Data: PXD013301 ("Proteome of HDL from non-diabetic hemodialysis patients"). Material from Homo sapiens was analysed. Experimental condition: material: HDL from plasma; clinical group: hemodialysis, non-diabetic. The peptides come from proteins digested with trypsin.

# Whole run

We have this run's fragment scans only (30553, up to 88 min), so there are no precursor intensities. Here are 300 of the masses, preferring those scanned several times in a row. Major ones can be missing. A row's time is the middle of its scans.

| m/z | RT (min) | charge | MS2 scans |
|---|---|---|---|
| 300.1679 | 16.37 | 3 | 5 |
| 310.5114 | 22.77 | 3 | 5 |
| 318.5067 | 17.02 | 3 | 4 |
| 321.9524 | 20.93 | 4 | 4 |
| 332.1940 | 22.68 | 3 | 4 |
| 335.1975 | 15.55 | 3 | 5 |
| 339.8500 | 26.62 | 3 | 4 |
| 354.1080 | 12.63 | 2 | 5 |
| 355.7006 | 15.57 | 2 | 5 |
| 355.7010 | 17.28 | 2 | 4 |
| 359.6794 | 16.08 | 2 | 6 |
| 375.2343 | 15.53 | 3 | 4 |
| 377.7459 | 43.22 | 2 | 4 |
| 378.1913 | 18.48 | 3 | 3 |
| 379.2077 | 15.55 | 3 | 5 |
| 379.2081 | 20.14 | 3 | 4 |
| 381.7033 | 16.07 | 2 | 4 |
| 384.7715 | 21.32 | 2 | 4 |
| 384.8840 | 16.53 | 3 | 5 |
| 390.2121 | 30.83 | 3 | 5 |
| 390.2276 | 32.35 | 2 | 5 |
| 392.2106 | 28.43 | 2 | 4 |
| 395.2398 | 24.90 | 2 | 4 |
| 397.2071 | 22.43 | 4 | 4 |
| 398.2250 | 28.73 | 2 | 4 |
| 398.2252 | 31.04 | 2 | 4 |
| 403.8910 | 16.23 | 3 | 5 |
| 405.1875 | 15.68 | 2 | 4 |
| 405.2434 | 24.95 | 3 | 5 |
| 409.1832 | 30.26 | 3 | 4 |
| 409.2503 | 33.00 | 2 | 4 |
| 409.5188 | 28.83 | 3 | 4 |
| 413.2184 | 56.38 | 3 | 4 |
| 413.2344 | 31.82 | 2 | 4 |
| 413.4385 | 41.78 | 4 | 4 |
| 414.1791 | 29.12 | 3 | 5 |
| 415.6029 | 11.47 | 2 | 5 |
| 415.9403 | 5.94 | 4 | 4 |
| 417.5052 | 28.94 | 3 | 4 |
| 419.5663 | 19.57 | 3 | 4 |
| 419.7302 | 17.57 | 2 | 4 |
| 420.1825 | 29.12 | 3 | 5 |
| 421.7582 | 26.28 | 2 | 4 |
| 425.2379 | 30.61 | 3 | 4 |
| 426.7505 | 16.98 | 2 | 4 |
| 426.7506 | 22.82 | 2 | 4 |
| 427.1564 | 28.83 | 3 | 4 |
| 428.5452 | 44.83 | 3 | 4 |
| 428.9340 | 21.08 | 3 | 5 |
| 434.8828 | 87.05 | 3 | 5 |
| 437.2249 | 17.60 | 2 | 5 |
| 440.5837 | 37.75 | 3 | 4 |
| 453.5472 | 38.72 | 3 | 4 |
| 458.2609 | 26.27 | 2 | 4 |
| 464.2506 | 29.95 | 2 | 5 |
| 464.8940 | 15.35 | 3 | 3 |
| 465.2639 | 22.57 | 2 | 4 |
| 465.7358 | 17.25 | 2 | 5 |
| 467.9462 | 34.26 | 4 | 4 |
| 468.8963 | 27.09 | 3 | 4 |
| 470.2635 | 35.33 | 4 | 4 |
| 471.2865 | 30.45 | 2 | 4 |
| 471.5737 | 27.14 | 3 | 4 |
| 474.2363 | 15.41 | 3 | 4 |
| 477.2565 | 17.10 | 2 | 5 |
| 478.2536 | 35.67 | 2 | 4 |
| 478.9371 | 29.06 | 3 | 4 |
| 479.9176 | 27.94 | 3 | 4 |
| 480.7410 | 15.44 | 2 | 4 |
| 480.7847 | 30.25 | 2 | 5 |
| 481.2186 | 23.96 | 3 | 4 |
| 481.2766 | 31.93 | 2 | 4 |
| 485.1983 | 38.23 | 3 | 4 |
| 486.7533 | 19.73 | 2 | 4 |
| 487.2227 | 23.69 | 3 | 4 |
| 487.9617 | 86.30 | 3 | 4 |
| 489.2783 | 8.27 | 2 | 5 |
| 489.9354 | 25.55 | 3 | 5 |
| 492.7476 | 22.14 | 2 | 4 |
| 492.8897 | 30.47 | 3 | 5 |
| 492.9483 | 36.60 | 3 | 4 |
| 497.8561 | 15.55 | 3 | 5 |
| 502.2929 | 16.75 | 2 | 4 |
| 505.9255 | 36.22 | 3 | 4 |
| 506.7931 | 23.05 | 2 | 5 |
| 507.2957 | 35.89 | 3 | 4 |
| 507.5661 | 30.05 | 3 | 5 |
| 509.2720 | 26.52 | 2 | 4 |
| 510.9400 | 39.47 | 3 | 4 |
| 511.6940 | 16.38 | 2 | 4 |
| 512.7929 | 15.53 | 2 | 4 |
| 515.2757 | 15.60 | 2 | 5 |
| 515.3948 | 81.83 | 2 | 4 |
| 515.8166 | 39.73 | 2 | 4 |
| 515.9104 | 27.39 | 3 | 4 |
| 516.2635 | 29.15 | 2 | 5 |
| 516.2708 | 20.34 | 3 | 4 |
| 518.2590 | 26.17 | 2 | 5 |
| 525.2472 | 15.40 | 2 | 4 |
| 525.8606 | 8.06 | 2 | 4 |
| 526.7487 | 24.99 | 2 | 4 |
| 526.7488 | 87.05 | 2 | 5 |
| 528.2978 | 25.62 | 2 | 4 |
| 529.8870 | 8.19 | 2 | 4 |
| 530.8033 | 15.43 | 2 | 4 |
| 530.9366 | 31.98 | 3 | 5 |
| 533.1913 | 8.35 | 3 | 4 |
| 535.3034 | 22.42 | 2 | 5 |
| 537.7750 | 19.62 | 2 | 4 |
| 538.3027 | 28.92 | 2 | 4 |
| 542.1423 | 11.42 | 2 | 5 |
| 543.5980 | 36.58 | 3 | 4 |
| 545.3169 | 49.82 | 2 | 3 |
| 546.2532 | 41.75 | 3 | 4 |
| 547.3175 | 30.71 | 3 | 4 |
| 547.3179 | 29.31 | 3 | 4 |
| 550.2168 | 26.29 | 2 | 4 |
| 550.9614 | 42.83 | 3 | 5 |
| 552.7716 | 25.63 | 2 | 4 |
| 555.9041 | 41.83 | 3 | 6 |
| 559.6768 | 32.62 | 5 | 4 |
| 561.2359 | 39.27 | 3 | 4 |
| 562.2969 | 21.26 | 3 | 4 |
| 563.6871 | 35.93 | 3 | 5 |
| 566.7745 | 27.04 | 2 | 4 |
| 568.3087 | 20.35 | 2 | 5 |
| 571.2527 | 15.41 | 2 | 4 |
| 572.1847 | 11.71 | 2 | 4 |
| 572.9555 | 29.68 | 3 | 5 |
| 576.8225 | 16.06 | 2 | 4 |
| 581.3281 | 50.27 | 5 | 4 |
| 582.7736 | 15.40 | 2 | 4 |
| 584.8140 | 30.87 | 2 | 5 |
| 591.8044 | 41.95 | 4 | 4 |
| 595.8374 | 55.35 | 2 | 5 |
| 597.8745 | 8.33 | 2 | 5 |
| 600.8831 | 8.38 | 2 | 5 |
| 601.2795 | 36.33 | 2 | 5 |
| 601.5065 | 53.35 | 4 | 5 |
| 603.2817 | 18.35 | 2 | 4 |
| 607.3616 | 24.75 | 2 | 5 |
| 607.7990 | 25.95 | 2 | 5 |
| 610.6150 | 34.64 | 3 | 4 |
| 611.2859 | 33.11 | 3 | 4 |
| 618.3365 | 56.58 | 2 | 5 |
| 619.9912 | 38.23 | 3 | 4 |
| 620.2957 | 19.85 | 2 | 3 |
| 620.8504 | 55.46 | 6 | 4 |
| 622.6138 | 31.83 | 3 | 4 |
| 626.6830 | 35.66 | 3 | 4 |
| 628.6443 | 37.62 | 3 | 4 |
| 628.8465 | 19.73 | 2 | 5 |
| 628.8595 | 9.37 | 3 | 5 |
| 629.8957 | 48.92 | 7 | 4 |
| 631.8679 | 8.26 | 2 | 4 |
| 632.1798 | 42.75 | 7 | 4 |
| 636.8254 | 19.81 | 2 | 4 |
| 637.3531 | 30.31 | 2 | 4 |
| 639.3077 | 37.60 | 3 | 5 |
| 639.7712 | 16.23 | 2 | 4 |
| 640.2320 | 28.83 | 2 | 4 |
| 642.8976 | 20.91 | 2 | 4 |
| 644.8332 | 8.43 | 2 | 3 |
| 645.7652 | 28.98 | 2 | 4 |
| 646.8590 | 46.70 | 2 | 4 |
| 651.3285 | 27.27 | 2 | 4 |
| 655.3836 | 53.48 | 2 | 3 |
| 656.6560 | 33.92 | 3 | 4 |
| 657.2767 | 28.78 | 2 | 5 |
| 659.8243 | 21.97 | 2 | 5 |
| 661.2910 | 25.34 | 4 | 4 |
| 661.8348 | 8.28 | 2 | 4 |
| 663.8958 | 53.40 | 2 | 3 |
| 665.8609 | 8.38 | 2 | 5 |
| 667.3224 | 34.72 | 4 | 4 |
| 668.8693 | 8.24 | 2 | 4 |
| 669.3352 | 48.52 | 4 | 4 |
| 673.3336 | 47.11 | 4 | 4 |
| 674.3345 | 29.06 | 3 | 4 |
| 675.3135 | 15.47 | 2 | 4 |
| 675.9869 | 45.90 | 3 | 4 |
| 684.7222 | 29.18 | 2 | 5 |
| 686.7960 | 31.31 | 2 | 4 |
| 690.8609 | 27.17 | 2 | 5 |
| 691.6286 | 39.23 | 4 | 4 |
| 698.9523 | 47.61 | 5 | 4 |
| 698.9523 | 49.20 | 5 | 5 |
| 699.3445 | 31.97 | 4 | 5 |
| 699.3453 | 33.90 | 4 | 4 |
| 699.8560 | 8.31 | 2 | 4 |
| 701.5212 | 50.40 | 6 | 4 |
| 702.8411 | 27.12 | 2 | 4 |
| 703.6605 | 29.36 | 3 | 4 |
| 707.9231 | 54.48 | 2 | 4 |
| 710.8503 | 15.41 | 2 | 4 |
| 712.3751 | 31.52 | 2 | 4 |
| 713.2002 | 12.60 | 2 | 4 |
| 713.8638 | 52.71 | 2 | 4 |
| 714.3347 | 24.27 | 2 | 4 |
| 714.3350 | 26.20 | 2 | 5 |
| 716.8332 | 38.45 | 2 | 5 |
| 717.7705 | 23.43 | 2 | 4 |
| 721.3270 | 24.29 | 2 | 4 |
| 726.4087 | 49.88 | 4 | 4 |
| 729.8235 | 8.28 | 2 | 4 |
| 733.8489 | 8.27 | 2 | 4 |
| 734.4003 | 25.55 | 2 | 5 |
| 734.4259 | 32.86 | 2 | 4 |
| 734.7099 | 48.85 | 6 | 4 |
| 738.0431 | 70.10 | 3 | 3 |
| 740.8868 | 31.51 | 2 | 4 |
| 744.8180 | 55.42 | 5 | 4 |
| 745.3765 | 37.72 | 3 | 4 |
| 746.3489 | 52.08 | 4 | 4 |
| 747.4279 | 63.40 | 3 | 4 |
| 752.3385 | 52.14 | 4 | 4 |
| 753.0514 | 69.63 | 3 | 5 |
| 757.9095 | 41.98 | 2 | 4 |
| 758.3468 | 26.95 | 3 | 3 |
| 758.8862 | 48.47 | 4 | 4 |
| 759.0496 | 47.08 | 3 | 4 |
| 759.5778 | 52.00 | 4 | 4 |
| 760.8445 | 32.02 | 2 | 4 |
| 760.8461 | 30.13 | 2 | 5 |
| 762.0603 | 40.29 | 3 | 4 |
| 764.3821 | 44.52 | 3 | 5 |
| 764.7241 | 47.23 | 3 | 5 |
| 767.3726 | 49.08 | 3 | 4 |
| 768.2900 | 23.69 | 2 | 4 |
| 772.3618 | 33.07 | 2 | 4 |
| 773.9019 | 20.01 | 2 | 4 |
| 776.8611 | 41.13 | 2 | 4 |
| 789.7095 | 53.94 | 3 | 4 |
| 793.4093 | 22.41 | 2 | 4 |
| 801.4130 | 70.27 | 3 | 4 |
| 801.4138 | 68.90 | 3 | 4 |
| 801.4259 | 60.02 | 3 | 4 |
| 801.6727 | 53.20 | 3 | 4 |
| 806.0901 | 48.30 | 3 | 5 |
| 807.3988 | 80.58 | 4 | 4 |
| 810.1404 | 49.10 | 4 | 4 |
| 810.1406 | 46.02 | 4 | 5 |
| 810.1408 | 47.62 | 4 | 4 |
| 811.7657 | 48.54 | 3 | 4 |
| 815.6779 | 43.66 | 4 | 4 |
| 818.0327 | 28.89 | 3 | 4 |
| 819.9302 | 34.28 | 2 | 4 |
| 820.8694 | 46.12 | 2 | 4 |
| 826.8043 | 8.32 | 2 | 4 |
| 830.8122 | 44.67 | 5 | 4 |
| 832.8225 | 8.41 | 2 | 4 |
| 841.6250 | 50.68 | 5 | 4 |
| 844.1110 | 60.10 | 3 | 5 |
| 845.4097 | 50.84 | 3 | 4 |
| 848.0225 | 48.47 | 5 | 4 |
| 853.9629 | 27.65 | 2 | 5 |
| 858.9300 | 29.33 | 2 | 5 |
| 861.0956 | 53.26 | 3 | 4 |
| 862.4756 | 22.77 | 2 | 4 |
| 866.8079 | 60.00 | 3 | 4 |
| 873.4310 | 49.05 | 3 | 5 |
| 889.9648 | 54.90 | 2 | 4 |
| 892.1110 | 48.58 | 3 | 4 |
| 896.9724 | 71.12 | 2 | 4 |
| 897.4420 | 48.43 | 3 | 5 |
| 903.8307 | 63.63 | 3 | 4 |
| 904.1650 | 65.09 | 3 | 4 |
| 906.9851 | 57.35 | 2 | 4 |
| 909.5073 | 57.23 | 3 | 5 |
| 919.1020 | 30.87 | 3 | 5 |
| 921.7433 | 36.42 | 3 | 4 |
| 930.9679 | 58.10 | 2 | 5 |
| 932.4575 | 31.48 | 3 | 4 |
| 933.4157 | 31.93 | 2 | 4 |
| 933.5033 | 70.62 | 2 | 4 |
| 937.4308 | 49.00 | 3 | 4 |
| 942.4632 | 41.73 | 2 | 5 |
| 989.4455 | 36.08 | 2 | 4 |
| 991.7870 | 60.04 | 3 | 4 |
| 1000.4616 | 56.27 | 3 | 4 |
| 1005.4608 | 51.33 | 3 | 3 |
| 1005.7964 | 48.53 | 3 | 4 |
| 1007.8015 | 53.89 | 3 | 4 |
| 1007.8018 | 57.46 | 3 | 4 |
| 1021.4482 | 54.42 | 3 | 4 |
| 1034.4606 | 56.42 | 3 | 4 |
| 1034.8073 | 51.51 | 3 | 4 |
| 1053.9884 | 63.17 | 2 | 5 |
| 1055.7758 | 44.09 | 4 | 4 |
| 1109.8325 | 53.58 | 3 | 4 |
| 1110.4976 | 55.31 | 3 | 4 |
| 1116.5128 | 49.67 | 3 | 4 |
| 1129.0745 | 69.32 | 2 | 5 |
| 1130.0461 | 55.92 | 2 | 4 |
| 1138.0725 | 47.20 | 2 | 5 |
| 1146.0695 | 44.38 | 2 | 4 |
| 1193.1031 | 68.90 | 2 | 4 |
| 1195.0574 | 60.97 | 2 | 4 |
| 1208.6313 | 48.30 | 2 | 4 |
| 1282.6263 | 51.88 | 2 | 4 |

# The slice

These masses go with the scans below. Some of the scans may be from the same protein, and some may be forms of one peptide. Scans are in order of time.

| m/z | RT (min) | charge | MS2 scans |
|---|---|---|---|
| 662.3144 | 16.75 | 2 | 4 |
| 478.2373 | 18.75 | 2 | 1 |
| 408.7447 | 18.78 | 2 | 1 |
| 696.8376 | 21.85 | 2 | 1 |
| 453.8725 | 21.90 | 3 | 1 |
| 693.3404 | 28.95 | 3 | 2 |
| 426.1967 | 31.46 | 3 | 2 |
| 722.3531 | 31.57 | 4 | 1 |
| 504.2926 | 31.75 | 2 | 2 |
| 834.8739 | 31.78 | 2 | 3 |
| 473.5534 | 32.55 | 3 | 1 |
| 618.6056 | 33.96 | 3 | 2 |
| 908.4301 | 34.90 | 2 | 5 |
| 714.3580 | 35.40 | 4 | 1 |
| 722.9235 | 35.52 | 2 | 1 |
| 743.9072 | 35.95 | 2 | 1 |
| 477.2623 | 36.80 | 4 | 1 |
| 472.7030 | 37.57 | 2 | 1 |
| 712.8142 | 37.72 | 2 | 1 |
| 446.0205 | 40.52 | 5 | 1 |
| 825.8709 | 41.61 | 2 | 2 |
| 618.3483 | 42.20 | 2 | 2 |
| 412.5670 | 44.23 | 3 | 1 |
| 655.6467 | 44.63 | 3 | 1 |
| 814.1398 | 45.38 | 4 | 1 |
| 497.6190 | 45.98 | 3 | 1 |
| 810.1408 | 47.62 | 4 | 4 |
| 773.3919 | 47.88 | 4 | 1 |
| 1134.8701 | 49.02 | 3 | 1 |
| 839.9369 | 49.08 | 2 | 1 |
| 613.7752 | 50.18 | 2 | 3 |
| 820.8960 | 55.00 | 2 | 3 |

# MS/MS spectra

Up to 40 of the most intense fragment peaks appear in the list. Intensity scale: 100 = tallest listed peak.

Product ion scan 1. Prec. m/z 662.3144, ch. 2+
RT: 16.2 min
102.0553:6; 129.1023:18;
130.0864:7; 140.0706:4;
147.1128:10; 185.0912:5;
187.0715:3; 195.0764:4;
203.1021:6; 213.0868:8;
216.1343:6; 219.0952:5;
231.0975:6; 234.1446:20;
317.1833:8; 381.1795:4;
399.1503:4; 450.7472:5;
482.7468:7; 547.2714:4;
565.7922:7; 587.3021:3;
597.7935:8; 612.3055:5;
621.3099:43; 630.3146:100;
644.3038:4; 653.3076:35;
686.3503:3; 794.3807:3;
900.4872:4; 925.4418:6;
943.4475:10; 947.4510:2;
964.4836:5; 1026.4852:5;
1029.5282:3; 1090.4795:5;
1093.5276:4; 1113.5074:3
Fragment matches:
630.3146	precursor-CH4SO++
653.3076	precursor-H2O++
234.1446	y2+
129.1023	y1-H2O+
147.1128	y1+
943.4475	b8+
213.0868	b2-H2O+
317.1833	y3-CH4SO+
597.7935	y10++
482.7468	y8++
565.7922	y10-CH4SO++
130.0864	y1-NH3+
216.1343	y2-H2O+
102.0553	a1+
231.0975	b2+
203.1021	a2+
925.4418	b8-H2O+
964.4836	y8+
1026.4852	b9-CH4SO+
1090.4795	b9+
450.7472	y8-CH4SO++
381.1795	y3+
547.2714	y9++
399.1503	b4-H2O+
1093.5276	y9+
900.4872	y8-CH4SO+
1029.5282	y9-CH4SO+
794.3807	y6+
187.0715	int(EG)
686.3503	b6+
Plausible peptides:
- ETEGLRQEM[+15.9949]SK, probability 99%

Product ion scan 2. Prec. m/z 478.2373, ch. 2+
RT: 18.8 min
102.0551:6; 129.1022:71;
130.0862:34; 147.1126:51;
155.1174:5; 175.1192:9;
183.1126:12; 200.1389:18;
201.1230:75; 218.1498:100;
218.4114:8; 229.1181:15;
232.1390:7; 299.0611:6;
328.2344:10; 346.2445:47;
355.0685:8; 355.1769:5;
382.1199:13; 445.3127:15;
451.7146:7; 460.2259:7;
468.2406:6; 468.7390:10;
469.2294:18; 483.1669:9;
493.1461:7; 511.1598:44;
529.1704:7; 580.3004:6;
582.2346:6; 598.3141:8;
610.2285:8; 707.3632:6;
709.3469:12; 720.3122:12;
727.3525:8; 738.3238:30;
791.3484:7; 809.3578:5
Fragment matches:
218.1498	y2+
201.1230	a2+
129.1022	y1-H2O+
147.1126	y1+
346.2445	y3+
511.1598	b4+
130.0862	y1-NH3+
738.3238	b6+
200.1389	y2-H2O+
469.2294	precursor-H2O++
445.3127	y4+
229.1181	b2+
382.1199	b3+
709.3469	y6-H2O+
720.3122	b6-H2O+
328.2344	y3-H2O+
483.1669	a4+
727.3525	y6+
610.2285	b5+
791.3484	b7-H2O+
493.1461	b4-H2O+
582.2346	a5+
102.0551	Imm-E
809.3578	b7+
355.1769	y6-H2O++
Plausible peptides:
- DLEEVKAK with an aluminium ion in place of three protons (+23.958 Da) (unlocalised), probability 90%

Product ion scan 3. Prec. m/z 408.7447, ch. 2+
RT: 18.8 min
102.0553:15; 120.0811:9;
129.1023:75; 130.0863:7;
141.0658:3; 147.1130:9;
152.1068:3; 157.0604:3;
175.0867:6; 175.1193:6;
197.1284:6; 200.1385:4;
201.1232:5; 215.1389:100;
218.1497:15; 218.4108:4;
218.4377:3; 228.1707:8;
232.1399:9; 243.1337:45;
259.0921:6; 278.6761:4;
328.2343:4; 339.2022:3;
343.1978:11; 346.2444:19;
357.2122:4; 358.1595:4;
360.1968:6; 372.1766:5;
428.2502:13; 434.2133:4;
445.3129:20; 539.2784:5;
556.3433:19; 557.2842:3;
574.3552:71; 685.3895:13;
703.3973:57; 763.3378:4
Against scan 2, the neutral mass is about 138.99 Da lighter. The peaks in common include scan 2's y1+, y2+, y3+ and y4+. Moved by the same mass: that scan's b3+ to 243.1337 (b2+ here), b4+ to 372.1766 (b3+ here).
Fragment matches:
215.1389	a2+
129.1023	y1-H2O+
574.3552	y5+
703.3973	y6+
243.1337	b2+
445.3129	y4+
346.2444	y3+
556.3433	y5-H2O+
102.0553	Imm-E
218.1497	y2+
428.2502	int(EVKA)
685.3895	y6-H2O+
343.1978	y6-H2O++
147.1130	y1+
228.1707	int(VK)
130.0863	y1-NH3+
259.0921	int(EE)
372.1766	b3+
201.1232	y2-NH3+
200.1385	y2-H2O+
358.1595	int(EEV)
328.2343	y3-H2O+
357.2122	int(EVK)
278.6761	y5-H2O++
339.2022	int(EVK-H2O)
Plausible peptides:
- LEEVKAK, probability 99%

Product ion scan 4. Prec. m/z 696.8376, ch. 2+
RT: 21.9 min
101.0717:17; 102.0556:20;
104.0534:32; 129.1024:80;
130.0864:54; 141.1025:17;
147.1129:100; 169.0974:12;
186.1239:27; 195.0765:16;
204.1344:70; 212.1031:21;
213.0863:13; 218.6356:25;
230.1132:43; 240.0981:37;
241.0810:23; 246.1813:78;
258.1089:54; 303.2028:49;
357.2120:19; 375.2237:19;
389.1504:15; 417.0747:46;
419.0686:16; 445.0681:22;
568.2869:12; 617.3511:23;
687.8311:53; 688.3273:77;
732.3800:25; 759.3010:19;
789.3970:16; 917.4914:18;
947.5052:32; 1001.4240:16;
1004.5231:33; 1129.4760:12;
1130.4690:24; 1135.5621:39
Fragment matches:
147.1129	y1+
129.1024	y1-H2O+
246.1813	y2+
688.3273	precursor-NH3++
130.0864	y1-NH3+
258.1089	b2+
687.8311	precursor-H2O++
230.1132	a2+
1135.5621	y9+
240.0981	b2-H2O+
1004.5231	y8+
104.0534	Imm-M
732.3800	y6+
1130.4690	b9-NH3+
617.3511	y5+
241.0810	b2-NH3+
102.0556	Imm-E
759.3010	b6-NH3+
375.2237	y3+
357.2120	y3-H2O+
917.4914	y7+
101.0717	a1+
1001.4240	b8-NH3+
389.1504	b3+
568.2869	y9++
1129.4760	b9-H2O+
Plausible peptides:
- QEMSK[+57.0215]DLEEVK, probability 50%
- QEMSKD[+57.0215]LEEVK, probability 25%

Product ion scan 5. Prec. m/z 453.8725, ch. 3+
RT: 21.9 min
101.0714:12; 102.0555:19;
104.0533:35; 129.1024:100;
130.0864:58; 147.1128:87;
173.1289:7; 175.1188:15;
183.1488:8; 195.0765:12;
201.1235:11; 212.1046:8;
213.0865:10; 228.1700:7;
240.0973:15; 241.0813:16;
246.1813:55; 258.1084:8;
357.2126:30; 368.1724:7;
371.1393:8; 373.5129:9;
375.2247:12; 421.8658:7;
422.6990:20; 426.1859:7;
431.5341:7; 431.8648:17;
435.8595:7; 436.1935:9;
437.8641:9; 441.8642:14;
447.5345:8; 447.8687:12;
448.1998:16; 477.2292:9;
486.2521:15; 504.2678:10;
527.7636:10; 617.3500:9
Fragment matches: -
Plausible peptides: unassigned

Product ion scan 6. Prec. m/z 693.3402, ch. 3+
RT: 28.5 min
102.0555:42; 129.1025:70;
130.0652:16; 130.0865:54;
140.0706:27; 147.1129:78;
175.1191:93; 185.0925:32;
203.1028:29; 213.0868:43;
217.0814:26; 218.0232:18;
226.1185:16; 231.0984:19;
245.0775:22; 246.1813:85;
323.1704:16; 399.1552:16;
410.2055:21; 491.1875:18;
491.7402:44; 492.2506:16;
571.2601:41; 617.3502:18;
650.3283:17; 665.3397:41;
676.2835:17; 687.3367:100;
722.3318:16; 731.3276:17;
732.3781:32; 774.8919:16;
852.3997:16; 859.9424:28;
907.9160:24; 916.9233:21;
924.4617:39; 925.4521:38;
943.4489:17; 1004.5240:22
Relative to scan 1, the neutral mass is about 754.38 Da heavier. Shared peaks include scan 1's b2+, b8+ and y1+. Shifted by that mass, divided by the ion's charge: that scan's y8++ to 859.9424 (y14++ here), y9++ to 924.4617 (y15++ here).
Fragment matches:
687.3367	precursor-H2O+++
246.1813	y2+
147.1129	y1+
129.1025	y1-H2O+
130.0865	y1-NH3+
213.0868	b2-H2O+
102.0555	a1+
924.4617	y15++
732.3781	y6+
203.1028	a2+
859.9424	y14++
907.9160	b15-H2O++
1004.5240	y8+
916.9233	b15++
231.0984	b2+
617.3502	y5+
650.3283	y16+++
943.4489	b8+
774.8919	y12++
852.3997	b14++
399.1552	b4-H2O+
722.3318	b12-H2O++
Plausible peptides:
- ETEGLRQEMSK[+57.0215]DLEEVK, probability 70%

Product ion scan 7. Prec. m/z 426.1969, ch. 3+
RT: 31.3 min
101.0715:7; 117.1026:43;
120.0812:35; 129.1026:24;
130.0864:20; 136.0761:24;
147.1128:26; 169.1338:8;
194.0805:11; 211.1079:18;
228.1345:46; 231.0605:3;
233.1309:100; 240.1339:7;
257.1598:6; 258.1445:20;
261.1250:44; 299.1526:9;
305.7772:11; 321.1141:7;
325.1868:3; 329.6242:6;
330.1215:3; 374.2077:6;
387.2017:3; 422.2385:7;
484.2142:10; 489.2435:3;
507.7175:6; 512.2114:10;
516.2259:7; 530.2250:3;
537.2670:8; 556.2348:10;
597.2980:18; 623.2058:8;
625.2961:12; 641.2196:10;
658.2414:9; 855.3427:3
Fragment matches: -
Plausible peptides: not identified

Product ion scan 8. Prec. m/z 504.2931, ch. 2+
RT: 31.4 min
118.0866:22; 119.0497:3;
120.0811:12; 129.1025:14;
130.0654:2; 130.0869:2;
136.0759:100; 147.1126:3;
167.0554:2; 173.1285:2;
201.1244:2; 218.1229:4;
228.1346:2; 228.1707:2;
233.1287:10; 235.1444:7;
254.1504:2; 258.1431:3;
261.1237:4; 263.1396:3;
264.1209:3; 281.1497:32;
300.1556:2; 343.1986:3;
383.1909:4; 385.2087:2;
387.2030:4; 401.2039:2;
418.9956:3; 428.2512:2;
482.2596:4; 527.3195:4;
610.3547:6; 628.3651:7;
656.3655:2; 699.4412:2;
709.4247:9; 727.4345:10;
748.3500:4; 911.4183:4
Fragment matches:
136.0759	Imm-Y
281.1497	y2+
118.0866	y1+
727.4345	b7+
709.4247	b7-H2O+
628.3651	b6+
610.3547	b6-H2O+
527.3195	b5+
343.1986	b3+
263.1396	y2-H2O+
228.1707	b2+
201.1244	int(TV)
173.1285	int(TV-CO)
300.1556	int(DLA)
428.2512	int(KDLA)
401.2039	int(DLAT)
699.4412	a7+
Plausible peptides:
- VKDLATVYV, probability 99%

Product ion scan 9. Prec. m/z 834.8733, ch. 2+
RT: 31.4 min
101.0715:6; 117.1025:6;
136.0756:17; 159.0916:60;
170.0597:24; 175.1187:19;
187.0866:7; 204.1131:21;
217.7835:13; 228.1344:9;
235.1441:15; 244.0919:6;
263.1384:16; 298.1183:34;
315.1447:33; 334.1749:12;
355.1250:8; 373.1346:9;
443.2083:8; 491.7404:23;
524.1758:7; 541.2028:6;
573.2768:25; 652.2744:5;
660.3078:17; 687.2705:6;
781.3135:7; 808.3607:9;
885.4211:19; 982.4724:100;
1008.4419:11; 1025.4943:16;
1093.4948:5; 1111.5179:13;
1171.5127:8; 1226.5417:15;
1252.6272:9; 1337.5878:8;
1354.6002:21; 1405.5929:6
Fragment matches:
982.4724	y8+
159.0916	Imm-W
298.1183	b2-NH3+
315.1447	b2+
573.2768	y4+
491.7404	y8++
1354.6002	y11+
885.4211	y7+
175.1187	y1+
660.3078	y5+
1226.5417	y10+
1111.5179	y9+
373.1346	int(QDE)
355.1250	int(QDE-H2O)
101.0715	Imm-Q
541.2028	b4-NH3+
687.2705	b5+
244.0919	int(QD)
1093.4948	y9-H2O+
Plausible peptides:
- WQQDEPPQSPWDR, probability 99%

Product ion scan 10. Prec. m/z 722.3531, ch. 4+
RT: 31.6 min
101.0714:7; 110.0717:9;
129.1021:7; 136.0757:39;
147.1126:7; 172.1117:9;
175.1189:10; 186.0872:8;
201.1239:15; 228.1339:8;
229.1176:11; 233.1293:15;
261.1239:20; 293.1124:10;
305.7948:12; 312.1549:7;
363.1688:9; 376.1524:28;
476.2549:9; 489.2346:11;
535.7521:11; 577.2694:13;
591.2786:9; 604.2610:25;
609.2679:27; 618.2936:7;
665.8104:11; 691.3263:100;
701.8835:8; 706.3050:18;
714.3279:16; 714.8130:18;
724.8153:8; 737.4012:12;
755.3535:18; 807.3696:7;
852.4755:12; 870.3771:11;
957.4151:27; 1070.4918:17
Fragment matches:
136.0757	Imm-Y
261.1239	y2-NH3+
852.4755	y7+
737.4012	y14++
110.0717	Imm-H
701.8835	y13++
129.1021	y1-H2O+
101.0714	Imm-Q
807.3696	b7+
147.1126	y1+
Plausible peptides:
- LATM[+15.9949]M[+15.9949]VQGQEYEAGGSVIHPLNLHMK, probability 60%

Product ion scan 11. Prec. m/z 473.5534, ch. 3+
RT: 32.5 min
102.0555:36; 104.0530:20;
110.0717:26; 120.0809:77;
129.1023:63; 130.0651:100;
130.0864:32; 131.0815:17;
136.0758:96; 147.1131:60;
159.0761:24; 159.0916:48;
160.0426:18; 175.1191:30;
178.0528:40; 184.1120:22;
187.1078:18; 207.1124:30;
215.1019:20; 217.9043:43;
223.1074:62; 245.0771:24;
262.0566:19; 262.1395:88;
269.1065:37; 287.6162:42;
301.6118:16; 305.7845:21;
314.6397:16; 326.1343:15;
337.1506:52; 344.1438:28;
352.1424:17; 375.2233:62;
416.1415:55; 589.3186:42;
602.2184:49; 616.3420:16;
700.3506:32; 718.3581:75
Fragment matches:
262.1395	y2+
718.3581	y6+
129.1023	y1-H2O+
375.2233	y3+
147.1131	y1+
416.1415	b3+
602.2184	b4+
159.0916	Imm-W
589.3186	y5+
269.1065	b2+
102.0555	Imm-E
130.0864	y1-NH3+
700.3506	y6-H2O+
344.1438	int(VED)
110.0717	Imm-H
245.0771	int(ED)
215.1019	int(DV)
104.0530	Imm-M
187.1078	int(DV-CO)
352.1424	b3-CH4SO+
301.6118	b4++
326.1343	int(VED-H2O)
Plausible peptides:
- MHM[+15.9949]WVEDVLDK, probability 98%

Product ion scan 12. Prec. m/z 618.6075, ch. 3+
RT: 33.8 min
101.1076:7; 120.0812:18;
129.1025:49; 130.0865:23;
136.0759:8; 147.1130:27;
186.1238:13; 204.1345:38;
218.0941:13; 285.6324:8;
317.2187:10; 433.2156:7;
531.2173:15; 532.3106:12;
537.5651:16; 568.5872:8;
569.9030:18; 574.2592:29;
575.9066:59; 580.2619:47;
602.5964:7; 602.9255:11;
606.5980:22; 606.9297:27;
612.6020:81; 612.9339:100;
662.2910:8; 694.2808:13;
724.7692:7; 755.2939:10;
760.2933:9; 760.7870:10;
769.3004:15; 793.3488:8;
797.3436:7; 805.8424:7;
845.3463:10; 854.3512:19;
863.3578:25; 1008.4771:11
Fragment matches:
612.9339	precursor-NH3+++
612.6020	precursor-H2O+++
129.1025	y1-H2O+
580.2619	y16+++
204.1345	y2+
147.1130	y1+
863.3578	b8-NH3+
130.0865	y1-NH3+
854.3512	b16++
120.0812	Imm-F
769.3004	b14++
531.2173	b5+
186.1238	y2-H2O+
694.2808	b6+
532.3106	y6+
317.2187	y3+
760.7870	b14-NH3++
845.3463	b16-H2O++
760.2933	b14-H2O++
793.3488	b7+
136.0759	Imm-Y
101.1076	Imm-K
Plausible peptides:
- DSGRDYVSQFEGSALGK plus a potassium ion in place of a proton (+37.956 Da), site not determined, probability 40%

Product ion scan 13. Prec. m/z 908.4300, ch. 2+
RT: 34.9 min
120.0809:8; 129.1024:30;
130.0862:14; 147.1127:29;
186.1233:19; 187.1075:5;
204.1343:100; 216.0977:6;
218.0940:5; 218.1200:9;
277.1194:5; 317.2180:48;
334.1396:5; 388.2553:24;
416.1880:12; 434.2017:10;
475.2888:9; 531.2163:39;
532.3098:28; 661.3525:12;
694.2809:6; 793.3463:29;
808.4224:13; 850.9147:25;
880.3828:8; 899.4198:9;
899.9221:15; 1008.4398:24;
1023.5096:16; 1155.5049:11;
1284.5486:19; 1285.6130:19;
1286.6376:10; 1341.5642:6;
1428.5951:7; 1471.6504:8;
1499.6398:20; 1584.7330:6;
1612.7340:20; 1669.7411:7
Fragment matches:
204.1343	y2+
317.2180	y3+
531.2163	b5+
129.1024	y1-H2O+
793.3463	b7+
147.1127	y1+
532.3098	y6+
850.9147	y16++
1008.4398	b9+
388.2553	y4+
1612.7340	b15+
1499.6398	b14+
1284.5486	b11+
186.1233	y2-H2O+
1023.5096	y10+
899.9221	precursor-NH3++
130.0862	y1-NH3+
808.4224	y8+
416.1880	b4+
661.3525	y7+
1155.5049	b10+
899.4198	precursor-H2O++
475.2888	y5+
880.3828	b8+
120.0809	Imm-F
1471.6504	a14+
1428.5951	b13+
1669.7411	b16+
694.2809	b6+
1584.7330	a15+
216.0977	int(SQ)
1341.5642	b12+
277.1194	int(FE)
187.1075	y2-NH3+
334.1396	int(FEG)
Plausible peptides:
- DSGRDYVSQFEGSALGK, probability 99%

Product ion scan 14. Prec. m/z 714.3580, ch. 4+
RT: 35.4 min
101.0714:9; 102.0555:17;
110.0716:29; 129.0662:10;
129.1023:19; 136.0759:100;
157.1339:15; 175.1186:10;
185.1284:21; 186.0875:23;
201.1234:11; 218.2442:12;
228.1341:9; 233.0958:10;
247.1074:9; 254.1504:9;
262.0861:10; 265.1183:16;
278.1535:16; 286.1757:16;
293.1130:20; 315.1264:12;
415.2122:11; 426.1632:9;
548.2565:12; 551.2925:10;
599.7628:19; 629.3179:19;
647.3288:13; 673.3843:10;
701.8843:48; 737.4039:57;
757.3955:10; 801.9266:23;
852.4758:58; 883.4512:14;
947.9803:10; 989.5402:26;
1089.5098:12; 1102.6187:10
Fragment matches:
136.0759	Imm-Y
852.4758	y7+
737.4039	y14++
701.8843	y13++
110.0716	Imm-H
989.5402	y8+
186.0875	int(QG)
801.9266	y15++
185.1284	b2+
293.1130	int(EY)
129.1023	y1-H2O+
629.3179	b6-H2O+
102.0555	Imm-E
265.1183	int(EY-CO)
278.1535	y2+
286.1757	b3+
157.1339	a2+
883.4512	y16++
647.3288	b6+
548.2565	b5+
1089.5098	b10+
415.2122	y3+
233.0958	int(TM)
129.0662	int(AG)
947.9803	y17++
1102.6187	y9+
228.1341	int(VQ)
101.0714	Imm-Q
Plausible peptides:
- LATMMVQGQEYEAGGSVIHPLNLHMK, probability 99%

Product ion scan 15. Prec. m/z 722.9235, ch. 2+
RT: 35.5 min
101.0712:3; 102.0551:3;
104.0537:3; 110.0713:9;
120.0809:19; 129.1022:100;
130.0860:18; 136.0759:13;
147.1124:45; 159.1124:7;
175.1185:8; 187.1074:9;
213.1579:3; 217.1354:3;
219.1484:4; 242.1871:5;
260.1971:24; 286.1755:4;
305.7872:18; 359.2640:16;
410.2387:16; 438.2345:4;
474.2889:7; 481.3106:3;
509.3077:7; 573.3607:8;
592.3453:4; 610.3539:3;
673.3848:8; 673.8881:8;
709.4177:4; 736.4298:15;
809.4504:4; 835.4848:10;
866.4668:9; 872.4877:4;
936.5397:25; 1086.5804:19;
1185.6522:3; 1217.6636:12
Fragment matches:
129.1022	y1-H2O+
147.1124	y1+
936.5397	y8+
260.1971	y2+
1086.5804	b10+
130.0860	y1-NH3+
410.2387	int(KD[-18.0106]LA)
359.2640	y3+
736.4298	y6+
136.0759	Imm-Y
1217.6636	y11+
835.4848	y7+
573.3607	y5+
673.8881	y12++ isotope
673.3848	y12++
474.2889	y4+
509.3077	b5+
242.1871	y2-H2O+
286.1755	int(LAT)
592.3453	b6-H2O+
709.4177	b7+
872.4877	b8+
1185.6522	b11+
213.1579	int(VL)
481.3106	a5+
610.3539	b6+
Plausible peptides:
- VKD[-18.0106]LATVYVDVLK, probability 85%

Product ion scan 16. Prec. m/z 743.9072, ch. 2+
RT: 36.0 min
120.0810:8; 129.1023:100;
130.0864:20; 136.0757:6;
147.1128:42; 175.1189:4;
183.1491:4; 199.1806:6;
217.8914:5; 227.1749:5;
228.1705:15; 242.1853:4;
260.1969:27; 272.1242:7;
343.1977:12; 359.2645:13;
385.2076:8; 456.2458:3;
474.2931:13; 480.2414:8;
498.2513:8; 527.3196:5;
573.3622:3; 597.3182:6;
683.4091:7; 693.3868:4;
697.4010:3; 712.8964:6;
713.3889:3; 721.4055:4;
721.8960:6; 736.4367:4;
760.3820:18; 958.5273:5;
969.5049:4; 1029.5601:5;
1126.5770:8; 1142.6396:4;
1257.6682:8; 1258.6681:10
Against scan 15, this peptide measures about 41.97 Da heavier. Recurring here: scan 15's y1+, y2+ and y3+.
Fragment matches:
129.1023	y1-H2O+
147.1128	y1+
260.1969	y2+
130.0864	y1-NH3+
760.3820	y6+
228.1705	b2+
359.2645	y3+
343.1977	b3+
498.2513	y4+
480.2414	y4-H2O+
136.0757	Imm-Y
597.3182	y5+
527.3196	b5+
242.1853	y2-H2O+
Plausible peptides:
- VKDLATVYVDVLK, carrying an aluminium ion in place of three protons (+23.958 Da) at an undetermined site, probability 90%

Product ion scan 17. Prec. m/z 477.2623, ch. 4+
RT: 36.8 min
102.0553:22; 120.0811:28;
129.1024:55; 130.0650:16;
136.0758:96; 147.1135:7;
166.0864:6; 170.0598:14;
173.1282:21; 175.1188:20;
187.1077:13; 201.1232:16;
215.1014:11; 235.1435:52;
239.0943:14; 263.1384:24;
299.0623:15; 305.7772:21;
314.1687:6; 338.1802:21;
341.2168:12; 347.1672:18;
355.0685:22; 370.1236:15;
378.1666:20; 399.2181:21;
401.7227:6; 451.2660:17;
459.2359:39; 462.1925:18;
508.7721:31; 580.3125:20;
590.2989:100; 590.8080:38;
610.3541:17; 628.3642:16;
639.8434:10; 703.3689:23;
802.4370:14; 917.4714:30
Fragment matches:
136.0758	Imm-Y
235.1435	int(VY-CO)
459.2359	y8++
508.7721	y9++
917.4714	y8+
263.1384	int(VY)
703.3689	y6+
173.1282	int(TV-CO)
378.1666	int(YVD)
175.1188	y1+
462.1925	y4+
347.1672	y3+
610.3541	b6-H2O+
628.3642	b6+
201.1232	int(TV)
802.4370	y7+
187.1077	int(VD-CO)
215.1014	int(VD)
639.8434	y11++
314.1687	int(VDV)
401.7227	y7++
Plausible peptides:
- VKDLATVYVDVLKDS[+27.9949]GR, probability 85%

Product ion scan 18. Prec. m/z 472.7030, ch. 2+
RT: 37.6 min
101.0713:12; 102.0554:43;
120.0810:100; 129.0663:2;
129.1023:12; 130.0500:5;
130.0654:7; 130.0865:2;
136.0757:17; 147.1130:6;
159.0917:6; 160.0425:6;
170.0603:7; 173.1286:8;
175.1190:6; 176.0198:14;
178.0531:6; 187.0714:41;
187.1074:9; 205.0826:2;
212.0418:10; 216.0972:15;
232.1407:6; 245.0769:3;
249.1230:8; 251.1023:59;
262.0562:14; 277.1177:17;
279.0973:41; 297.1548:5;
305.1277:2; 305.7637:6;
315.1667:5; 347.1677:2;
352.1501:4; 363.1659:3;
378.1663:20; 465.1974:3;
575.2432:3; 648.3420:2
Fragment matches:
120.0810	Imm-F
251.1023	a2+
102.0554	Imm-E
279.0973	b2+
187.0714	y2-H2O+
378.1663	b3+
277.1177	int(FE)
136.0757	Imm-Y
216.0972	int(SQ)
101.0713	Imm-Q
187.1074	int(VS)
249.1230	int(FE-CO)
315.1667	int(VSQ)
297.1548	int(VSQ-H2O)
352.1501	y3+
363.1659	int(SQF)
465.1974	b4+
575.2432	b5-H2O+
205.0826	y2+
Plausible peptides:
- DYVSQFEG, probability 98%

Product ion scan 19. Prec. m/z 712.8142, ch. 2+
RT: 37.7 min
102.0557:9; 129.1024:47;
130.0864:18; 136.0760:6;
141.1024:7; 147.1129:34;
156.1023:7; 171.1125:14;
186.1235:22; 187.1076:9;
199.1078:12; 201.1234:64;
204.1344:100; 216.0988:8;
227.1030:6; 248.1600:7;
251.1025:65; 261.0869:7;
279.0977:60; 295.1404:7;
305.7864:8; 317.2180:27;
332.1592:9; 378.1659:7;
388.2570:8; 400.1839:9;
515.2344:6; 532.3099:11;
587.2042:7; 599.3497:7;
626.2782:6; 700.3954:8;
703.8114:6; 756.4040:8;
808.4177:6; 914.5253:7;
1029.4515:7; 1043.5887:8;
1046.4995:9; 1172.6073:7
Fragment matches: -
Plausible peptides: not identified

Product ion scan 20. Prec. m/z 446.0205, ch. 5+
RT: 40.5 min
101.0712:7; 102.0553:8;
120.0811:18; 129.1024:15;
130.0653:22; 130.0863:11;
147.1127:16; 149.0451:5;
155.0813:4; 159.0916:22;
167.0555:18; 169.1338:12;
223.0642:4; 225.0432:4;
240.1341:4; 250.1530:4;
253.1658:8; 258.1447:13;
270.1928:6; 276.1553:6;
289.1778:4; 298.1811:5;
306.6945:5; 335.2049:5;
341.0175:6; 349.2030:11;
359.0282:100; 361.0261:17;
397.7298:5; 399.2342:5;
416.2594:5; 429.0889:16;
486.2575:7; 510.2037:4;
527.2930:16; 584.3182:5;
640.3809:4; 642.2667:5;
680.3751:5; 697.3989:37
Fragment matches:
697.3989	b6+
159.0916	Imm-W
120.0811	Imm-F
527.2930	b4+
147.1127	y1+
129.1024	y1-H2O+
258.1447	y2-H2O+
130.0863	y1-NH3+
349.2030	b6++
253.1658	b2-NH3+
102.0553	Imm-E
101.0712	Imm-Q
486.2575	y4-NH3+
276.1553	y2+
270.1928	b2+
642.2667	y5+
397.7298	b7++
680.3751	b6-NH3+
399.2342	b3+
640.3809	b5+
155.0813	int(GP)
Plausible peptides:
- LREQLGPVTQEFWDNLEK, carrying an aluminium ion in place of three protons (+23.958 Da) at an undetermined site, probability 90%

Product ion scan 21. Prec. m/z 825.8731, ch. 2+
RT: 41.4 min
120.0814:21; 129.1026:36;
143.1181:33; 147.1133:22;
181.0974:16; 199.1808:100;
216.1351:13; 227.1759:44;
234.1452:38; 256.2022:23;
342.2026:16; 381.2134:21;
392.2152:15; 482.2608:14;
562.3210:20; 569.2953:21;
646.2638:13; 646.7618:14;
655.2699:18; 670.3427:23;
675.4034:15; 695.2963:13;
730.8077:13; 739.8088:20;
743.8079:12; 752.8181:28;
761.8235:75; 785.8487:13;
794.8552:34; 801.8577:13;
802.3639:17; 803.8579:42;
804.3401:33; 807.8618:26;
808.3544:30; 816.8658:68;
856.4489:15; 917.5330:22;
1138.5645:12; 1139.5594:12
Fragment matches:
199.1808	a2+
816.8658	precursor-H2O++
227.1759	b2+
234.1452	y2+
129.1026	y1-H2O+
670.3427	y6+
147.1133	y1+
569.2953	y5+
120.0814	Imm-F
381.2134	y3+
342.2026	b3+
856.4489	y8+
646.7618	y11-NH3++
482.2608	y4+
216.1351	y2-H2O+
Plausible peptides:
- LLDNWDSVTSTFSK with a potassium ion in place of a proton (+37.956 Da) (unlocalised), probability 90%

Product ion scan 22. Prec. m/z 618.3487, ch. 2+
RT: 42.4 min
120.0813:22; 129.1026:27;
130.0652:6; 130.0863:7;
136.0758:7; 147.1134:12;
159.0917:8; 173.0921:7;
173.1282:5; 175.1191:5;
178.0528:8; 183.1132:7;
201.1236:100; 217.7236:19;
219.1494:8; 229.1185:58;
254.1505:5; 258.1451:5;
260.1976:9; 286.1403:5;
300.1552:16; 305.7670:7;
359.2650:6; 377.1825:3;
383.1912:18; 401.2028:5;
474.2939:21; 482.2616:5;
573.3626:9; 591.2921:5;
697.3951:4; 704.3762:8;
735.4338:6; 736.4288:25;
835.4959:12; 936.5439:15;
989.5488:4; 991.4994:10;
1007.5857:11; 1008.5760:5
Against scan 15, the neutral mass is about 209.15 Da lighter. The peaks in common include that scan's y1+, y2+, y3+, y4+, y5+, y6+, y7+ and y8+. Moved by the same mass: scan 15's b5+ to 300.1552 (b3+ here), b6+ to 401.2028 (b4+ here).
Fragment matches:
201.1236	a2+
229.1185	b2+
129.1026	y1-H2O+
736.4288	y6+
474.2939	y4+
383.1912	b4-H2O+
300.1552	b3+
936.5439	y8+
147.1134	y1+
835.4959	y7+
1007.5857	y9+
260.1976	y2+
573.3626	y5+
130.0863	y1-NH3+
136.0758	Imm-Y
173.0921	int(AT)
359.2650	y3+
401.2028	b4+
482.2616	b5-H2O+
Plausible peptides:
- DLATVYVDVLK, probability 99%

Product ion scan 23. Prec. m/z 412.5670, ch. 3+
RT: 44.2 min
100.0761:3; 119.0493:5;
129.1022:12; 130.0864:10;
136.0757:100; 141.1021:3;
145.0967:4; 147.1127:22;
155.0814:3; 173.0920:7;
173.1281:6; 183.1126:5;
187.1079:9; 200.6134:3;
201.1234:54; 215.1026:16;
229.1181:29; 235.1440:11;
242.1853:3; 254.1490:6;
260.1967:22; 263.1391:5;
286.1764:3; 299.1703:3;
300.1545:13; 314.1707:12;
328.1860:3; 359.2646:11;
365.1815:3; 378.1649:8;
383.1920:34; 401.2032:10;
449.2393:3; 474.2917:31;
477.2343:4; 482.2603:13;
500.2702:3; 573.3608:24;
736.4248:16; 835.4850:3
The same neutral mass as scan 22, at another charge, but 2 min later. The peaks in common include that scan's b4+, y1+, y2+, y3+, y4+, y5+, y6+ and y7+.
Fragment matches:
136.0757	Imm-Y
201.1234	a2+
383.1920	b4-H2O+
474.2917	y4+
229.1181	b2+
573.3608	y5+
260.1967	y2+
147.1127	y1+
215.1026	int(VD)
736.4248	y6+
482.2603	b5-H2O+
300.1545	b3+
314.1707	int(VDV)
129.1022	y1-H2O+
359.2646	y3+
235.1440	int(VY-CO)
130.0864	y1-NH3+
401.2032	b4+
187.1079	int(VD-CO)
378.1649	int(YVD)
173.0920	int(AT)
263.1391	int(VY)
145.0967	int(AT-CO)
477.2343	int(VYVD)
328.1860	int(DVL)
155.0814	int(AT-H2O)
242.1853	y2-H2O+
500.2702	b5+
286.1764	int(LAT)
835.4850	y7+
Plausible peptides:
- DLATVYVDVLK, probability 99%

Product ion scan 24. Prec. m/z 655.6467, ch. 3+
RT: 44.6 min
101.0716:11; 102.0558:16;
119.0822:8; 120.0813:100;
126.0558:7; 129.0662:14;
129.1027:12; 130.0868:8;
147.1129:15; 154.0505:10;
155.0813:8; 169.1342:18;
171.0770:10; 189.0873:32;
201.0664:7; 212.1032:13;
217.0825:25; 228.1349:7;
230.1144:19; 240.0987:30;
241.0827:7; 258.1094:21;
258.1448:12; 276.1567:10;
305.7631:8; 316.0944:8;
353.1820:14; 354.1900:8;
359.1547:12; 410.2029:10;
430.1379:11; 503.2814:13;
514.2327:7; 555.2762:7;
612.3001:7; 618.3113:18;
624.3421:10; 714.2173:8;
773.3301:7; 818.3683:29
Fragment matches:
120.0813	Imm-F
240.0987	b2-H2O+
818.3683	y6-H2O+
258.1094	b2+
230.1144	a2+
618.3113	y5+
102.0558	a1+
147.1129	y1+
353.1820	b3-H2O+
503.2814	y4+
359.1547	int(TQE)
258.1448	y2-H2O+
129.1027	y1-H2O+
101.0716	Imm-Q
624.3421	b6+
276.1567	y2+
410.2029	b4-H2O+
130.0868	y1-NH3+
155.0813	int(GP)
241.0827	b2-NH3+
555.2762	int(PVTQE)
228.1349	int(NL)
Plausible peptides:
- EQLGPVTQEFW[+31.9898]DNLEK, probability 35%

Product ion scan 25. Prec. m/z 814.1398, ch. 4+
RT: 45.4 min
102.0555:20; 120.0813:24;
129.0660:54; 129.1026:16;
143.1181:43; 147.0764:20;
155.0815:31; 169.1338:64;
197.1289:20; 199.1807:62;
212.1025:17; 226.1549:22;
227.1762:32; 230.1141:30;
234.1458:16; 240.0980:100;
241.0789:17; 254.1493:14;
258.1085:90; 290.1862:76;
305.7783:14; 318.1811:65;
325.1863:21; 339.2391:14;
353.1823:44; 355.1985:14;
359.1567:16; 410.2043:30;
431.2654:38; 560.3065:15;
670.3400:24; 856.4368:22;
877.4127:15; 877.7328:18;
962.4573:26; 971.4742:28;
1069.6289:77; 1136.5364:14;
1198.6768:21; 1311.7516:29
Fragment matches:
240.0980	b2-H2O+
258.1085	b2+
353.1823	b3-H2O+
230.1141	a2+
410.2043	b4-H2O+
120.0813	Imm-F
102.0555	a1+
241.0789	b2-NH3+
234.1458	y2+
129.1026	y1-H2O+
359.1567	int(TQE)
877.4127	y21+++
1136.5364	y18++
254.1493	int(GPV)
355.1985	int(GPVT)
Plausible peptides:
- EQLGPVTQEFW[+15.9949]DNLEKETEGLRQEM[+15.9949]SK, probability 30%

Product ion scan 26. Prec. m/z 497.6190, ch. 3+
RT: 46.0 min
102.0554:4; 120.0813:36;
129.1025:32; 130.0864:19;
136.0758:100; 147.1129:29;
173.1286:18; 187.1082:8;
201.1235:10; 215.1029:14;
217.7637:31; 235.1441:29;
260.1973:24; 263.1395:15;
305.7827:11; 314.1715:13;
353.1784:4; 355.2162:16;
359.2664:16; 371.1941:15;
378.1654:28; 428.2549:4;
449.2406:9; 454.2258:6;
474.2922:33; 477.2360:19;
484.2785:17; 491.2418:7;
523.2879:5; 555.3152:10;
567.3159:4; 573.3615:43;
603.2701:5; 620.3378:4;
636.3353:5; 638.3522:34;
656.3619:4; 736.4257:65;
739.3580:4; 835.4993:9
Compared with scan 16, the neutral mass is about 4.04 Da heavier. Shared peaks include scan 16's y1+, y2+ and y3+.
Fragment matches:
136.0758	Imm-Y
736.4257	y6+
573.3615	y5+
638.3522	b6-H2O+
474.2922	y4+
129.1025	y1-H2O+
235.1441	int(VY-CO)
147.1129	y1+
378.1654	int(YVD)
260.1973	y2+
130.0864	y1-NH3+
477.2360	int(VYVD)
173.1286	int(TV-CO)
484.2785	b4+
359.2664	y3+
371.1941	b3+
263.1395	int(VY)
215.1029	int(VD)
314.1715	int(VDV)
555.3152	b5+
201.1235	int(TV)
835.4993	y7+
187.1082	int(VD-CO)
353.1784	b3-H2O+
428.2549	int(KDLA)
656.3619	b6+
Plausible peptides:
- [+27.9949]-VKDLATVYVDVLK, probability 85%

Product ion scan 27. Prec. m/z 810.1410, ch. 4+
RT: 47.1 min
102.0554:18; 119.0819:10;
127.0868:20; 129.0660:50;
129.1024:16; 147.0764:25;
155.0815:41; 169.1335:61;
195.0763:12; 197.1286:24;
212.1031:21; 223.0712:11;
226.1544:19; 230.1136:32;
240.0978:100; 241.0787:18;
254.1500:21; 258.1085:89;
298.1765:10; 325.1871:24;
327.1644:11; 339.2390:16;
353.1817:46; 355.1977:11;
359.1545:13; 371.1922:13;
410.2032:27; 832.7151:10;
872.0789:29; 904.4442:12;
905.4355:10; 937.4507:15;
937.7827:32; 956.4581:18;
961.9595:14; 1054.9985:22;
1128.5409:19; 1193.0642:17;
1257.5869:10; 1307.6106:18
Fragment matches:
240.0978	b2-H2O+
258.1085	b2+
169.1335	int(PV-CO)
353.1817	b3-H2O+
155.0815	int(GP)
937.7827	y23+++ isotope
230.1136	a2+
872.0789	y21+++
410.2032	b4-H2O+
197.1286	int(PV)
1054.9985	y17++
254.1500	int(GPV)
127.0868	int(GP-CO)
1128.5409	y18++
1307.6106	y21++
241.0787	b2-NH3+
956.4581	y24+++
102.0554	a1+
1193.0642	y19++
129.1024	y1-H2O+
937.4507	y23+++
961.9595	y16++
359.1545	int(TQE)
371.1922	b3+
904.4442	y15++
355.1977	int(GPVT)
298.1765	int(PVT)
Plausible peptides:
- EQLGPVTQEFWDNLEKETEGLRQEM[+15.9949]SK, probability 90%

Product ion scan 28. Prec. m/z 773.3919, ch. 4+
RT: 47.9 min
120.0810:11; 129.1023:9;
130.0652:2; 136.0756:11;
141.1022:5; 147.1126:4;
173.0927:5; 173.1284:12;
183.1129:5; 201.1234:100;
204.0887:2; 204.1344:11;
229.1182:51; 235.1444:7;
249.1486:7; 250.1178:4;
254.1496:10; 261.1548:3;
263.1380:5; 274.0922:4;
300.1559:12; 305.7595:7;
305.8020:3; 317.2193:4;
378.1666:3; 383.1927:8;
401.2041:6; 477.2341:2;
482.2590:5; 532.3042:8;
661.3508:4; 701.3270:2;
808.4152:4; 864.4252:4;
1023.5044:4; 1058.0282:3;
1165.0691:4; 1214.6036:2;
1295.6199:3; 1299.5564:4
Fragment matches:
201.1234	a2+
229.1182	b2+
300.1559	b3+
120.0810	Imm-F
204.1344	y2+
136.0756	Imm-Y
129.1023	y1-H2O+
383.1927	b4-H2O+
532.3042	y6+
235.1444	int(VY-CO)
401.2041	b4+
173.0927	int(AT)
263.1380	int(VY)
482.2590	b5-H2O+
808.4152	y8+
864.4252	y23+++
1165.0691	y21++
661.3508	y7+
317.2193	y3+
1023.5044	y10+
147.1126	y1+
1058.0282	y19++
378.1666	int(YVD)
477.2341	int(VYVD)
1214.6036	y22++
Plausible peptides:
- DLATVYVDVLK[+58.0055]DSGRDYVSQFEGSALGK, probability 35%

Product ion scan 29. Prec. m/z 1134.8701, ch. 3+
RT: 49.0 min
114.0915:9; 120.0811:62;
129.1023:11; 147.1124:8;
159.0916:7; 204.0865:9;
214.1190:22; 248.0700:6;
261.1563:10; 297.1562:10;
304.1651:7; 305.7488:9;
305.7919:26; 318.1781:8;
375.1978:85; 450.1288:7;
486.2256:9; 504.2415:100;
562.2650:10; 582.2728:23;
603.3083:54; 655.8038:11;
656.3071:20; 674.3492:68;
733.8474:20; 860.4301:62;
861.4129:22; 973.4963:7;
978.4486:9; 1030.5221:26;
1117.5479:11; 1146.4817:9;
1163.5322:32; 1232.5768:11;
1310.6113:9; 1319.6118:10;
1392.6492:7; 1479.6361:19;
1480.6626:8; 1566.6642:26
Fragment matches:
504.2415	y5+
375.1978	y4+
674.3492	y7+
860.4301	y8+
120.0811	Imm-F
603.3083	y6+
1163.5322	b11+
1566.6642	y15+
1030.5221	y10+
214.1190	b2+
1479.6361	y14+
129.1023	y1-H2O+
1117.5479	y11+
1232.5768	y12+
1319.6118	y13+
261.1563	y2+
562.2650	b5+
486.2256	y5-H2O+
978.4486	b9+
1310.6113	b12+
147.1124	y1+
318.1781	y3+
450.1288	int(SC[+57.0215]SD)
973.4963	y9+
304.1651	int(FVG)
159.0916	Imm-W
1392.6492	b13-NH3+
248.0700	int(SC[+57.0215])
Plausible peptides:
- VNYGQSTDINAFVGAVSLSC[+57.0215]SDSGLWAVEGGNK, probability 99%

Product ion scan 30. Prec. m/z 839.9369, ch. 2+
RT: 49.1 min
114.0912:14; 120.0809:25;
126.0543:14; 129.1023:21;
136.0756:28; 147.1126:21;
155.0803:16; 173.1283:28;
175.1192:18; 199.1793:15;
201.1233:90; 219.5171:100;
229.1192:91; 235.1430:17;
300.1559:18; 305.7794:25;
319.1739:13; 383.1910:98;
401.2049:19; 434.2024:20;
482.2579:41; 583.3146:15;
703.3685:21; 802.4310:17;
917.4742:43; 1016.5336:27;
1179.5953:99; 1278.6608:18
Relative to scan 17, the neutral mass is about 227.16 Da lighter. Shared peaks include scan 17's y1+, y6+, y7+ and y8+. Moved by the same mass: scan 17's b6+ to 401.2049 (b4+ here).
Fragment matches:
1179.5953	y10+
383.1910	b4-H2O+
229.1192	b2+
201.1233	a2+
917.4742	y8+
482.2579	b5-H2O+
136.0756	Imm-Y
1016.5336	y9+
703.3685	y6+
434.2024	y4+
401.2049	b4+
300.1559	b3+
175.1192	y1+
1278.6608	y11+
802.4310	y7+
319.1739	y3+
Plausible peptides:
- DLATVYVDVLK[+27.9949]DSGR, probability 90%

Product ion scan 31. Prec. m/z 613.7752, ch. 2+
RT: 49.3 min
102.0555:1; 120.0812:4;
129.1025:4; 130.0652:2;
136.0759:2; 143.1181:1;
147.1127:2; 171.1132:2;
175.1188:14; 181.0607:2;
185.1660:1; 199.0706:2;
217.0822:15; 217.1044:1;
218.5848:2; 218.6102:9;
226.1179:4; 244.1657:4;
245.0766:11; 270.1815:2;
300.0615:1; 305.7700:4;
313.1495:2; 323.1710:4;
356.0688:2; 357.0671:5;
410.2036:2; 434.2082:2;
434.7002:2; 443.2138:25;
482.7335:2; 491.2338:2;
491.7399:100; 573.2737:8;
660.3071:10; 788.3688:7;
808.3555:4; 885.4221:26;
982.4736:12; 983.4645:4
Compared with scan 9, this peptide measures about 442.20 Da lighter. Shared peaks include scan 9's y1+, y4+, y5+, y7+, y8+ and y8++. Moved by the same mass: that scan's b5+ to 245.0766 (b2+ here).
Fragment matches:
491.7399	y8++
885.4221	y7+
443.2138	y7++
217.0822	a2+
175.1188	y1+
982.4736	y8+
245.0766	b2+
660.3071	y5+
573.2737	y4+
788.3688	y6+
323.1710	int(PPQ)
226.1179	int(PQ)
482.7335	y8-H2O++
410.2036	int(PPQS)
434.2082	y7-H2O++
434.7002	y7-NH3++
313.1495	int(PQS)
102.0555	Imm-E
Plausible peptides:
- DEPPQSPWDR, probability 99%

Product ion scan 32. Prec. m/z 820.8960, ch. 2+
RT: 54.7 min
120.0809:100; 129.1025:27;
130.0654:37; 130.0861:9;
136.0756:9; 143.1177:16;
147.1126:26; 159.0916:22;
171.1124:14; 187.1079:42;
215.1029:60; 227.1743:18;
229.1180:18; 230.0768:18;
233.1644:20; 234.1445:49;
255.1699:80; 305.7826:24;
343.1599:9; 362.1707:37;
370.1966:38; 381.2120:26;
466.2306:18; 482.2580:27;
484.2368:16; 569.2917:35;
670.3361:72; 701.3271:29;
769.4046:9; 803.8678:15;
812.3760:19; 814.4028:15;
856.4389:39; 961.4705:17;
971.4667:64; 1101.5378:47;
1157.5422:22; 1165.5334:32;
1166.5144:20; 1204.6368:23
Against scan 21, this peptide measures about 9.95 Da lighter. Shared peaks include scan 21's y1+, y2+, y3+, y4+, y5+, y6+ and y8+.
Fragment matches:
120.0809	Imm-F
255.1699	b2+
670.3361	y6+
971.4667	y9+
234.1445	y2+
187.1079	int(SV)
856.4389	y8+
370.1966	b3+
569.2917	y5+
482.2580	y4+
129.1025	y1-H2O+
381.2120	y3+
147.1126	y1+
1157.5422	y10+
159.0916	Imm-W
812.3760	precursor-NH3++
227.1743	a2+
229.1180	int(LD)
230.0768	int(DN)
466.2306	b4-H2O+
484.2368	b4+
769.4046	y7+
343.1599	int(LDN)
130.0861	y1-NH3+
Plausible peptides:
- [+27.9949]-LLDNWDSVTSTFSK, probability 85%

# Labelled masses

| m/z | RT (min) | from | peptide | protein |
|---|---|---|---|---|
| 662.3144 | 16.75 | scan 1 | ETEGLRQEM[+15.9949]SK | APOA1 |
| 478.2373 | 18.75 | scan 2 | DLEEVKAK and an aluminium ion in place of three protons (+23.958 Da), position not fixed by the fragments | APOA1 |
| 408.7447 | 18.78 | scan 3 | LEEVKAK | APOA1 |
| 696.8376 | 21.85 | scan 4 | QEMSK[+57.0215]DLEEVK (only a guess) | APOA1, if the peptide is right |
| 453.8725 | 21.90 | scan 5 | no label | - |
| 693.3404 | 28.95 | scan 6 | ETEGLRQEMSK[+57.0215]DLEEVK (uncertain) | APOA1, if the peptide is right |
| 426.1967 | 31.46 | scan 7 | no label | - |
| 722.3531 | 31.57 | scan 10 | LATM[+15.9949]M[+15.9949]VQGQEYEAGGSVIHPLNLHMK (uncertain) | PCYOX1, if the peptide is right |
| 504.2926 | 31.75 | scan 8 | VKDLATVYV | APOA1 |
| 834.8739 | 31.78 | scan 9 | WQQDEPPQSPWDR | APOA1 |
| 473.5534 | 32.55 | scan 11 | MHM[+15.9949]WVEDVLDK | PCYOX1 |
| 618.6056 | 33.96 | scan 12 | DSGRDYVSQFEGSALGK with a potassium ion in place of a proton (+37.956 Da); the site is not settled (only a guess) | APOA1, if the peptide is right |
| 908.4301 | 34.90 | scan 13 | DSGRDYVSQFEGSALGK | APOA1 |
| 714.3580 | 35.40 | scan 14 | LATMMVQGQEYEAGGSVIHPLNLHMK | PCYOX1 |
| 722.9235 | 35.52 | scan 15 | VKD[-18.0106]LATVYVDVLK | APOA1 |
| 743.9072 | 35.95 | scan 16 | VKDLATVYVDVLK with an aluminium ion in place of three protons (+23.958 Da); the site is not settled | APOA1 |
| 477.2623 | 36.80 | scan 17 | VKDLATVYVDVLKDS[+27.9949]GR | APOA1 |
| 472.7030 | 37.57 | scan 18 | DYVSQFEG | APOA1 |
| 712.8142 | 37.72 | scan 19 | no label | - |
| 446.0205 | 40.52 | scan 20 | LREQLGPVTQEFWDNLEK with an aluminium ion in place of three protons (+23.958 Da) (unlocalised) | APOA1 |
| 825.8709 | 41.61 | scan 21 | LLDNWDSVTSTFSK and a potassium ion in place of a proton (+37.956 Da), position not fixed by the fragments | APOA1 |
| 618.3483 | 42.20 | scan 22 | DLATVYVDVLK | APOA1 |
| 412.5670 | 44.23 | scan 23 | DLATVYVDVLK | APOA1 |
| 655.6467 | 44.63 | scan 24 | EQLGPVTQEFW[+31.9898]DNLEK (only a guess) | APOA1, if the peptide is right |
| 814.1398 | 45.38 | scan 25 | EQLGPVTQEFW[+15.9949]DNLEKETEGLRQEM[+15.9949]SK (only a guess) | APOA1, if the peptide is right |
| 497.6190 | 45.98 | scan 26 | [+27.9949]-VKDLATVYVDVLK | APOA1 |
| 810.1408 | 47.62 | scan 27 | EQLGPVTQEFWDNLEKETEGLRQEM[+15.9949]SK | APOA1 |
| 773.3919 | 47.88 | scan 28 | DLATVYVDVLK[+58.0055]DSGRDYVSQFEGSALGK (only a guess) | APOA1, if the peptide is right |
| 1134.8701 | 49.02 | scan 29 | VNYGQSTDINAFVGAVSLSC[+57.0215]SDSGLWAVEGGNK | PCYOX1 |
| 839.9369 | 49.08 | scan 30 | DLATVYVDVLK[+27.9949]DSGR | APOA1 |
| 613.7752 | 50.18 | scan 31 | DEPPQSPWDR | APOA1 |
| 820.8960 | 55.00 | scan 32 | [+27.9949]-LLDNWDSVTSTFSK | APOA1 |

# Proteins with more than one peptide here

- Scans 1, 2, 3, 8, 9, 13, 15, 16, 17, 18, 20, 21, 22, 23, 26, 27, 30, 31 and 32: 15 peptides of Apolipoprotein A-I (APOA1, P02647). These scans cover residues 22-64 and 70-120 of its 267 residues. Scans 4, 6, 12, 24, 25 and 28 may belong here too.
- Scans 11, 14 and 29: 3 peptides of Prenylcysteine oxidase 1 (PCYOX1, Q9UHG3). These scans cover residues 75-100, 152-162 and 223-255 of its 505 residues. Scan 10 may belong here too.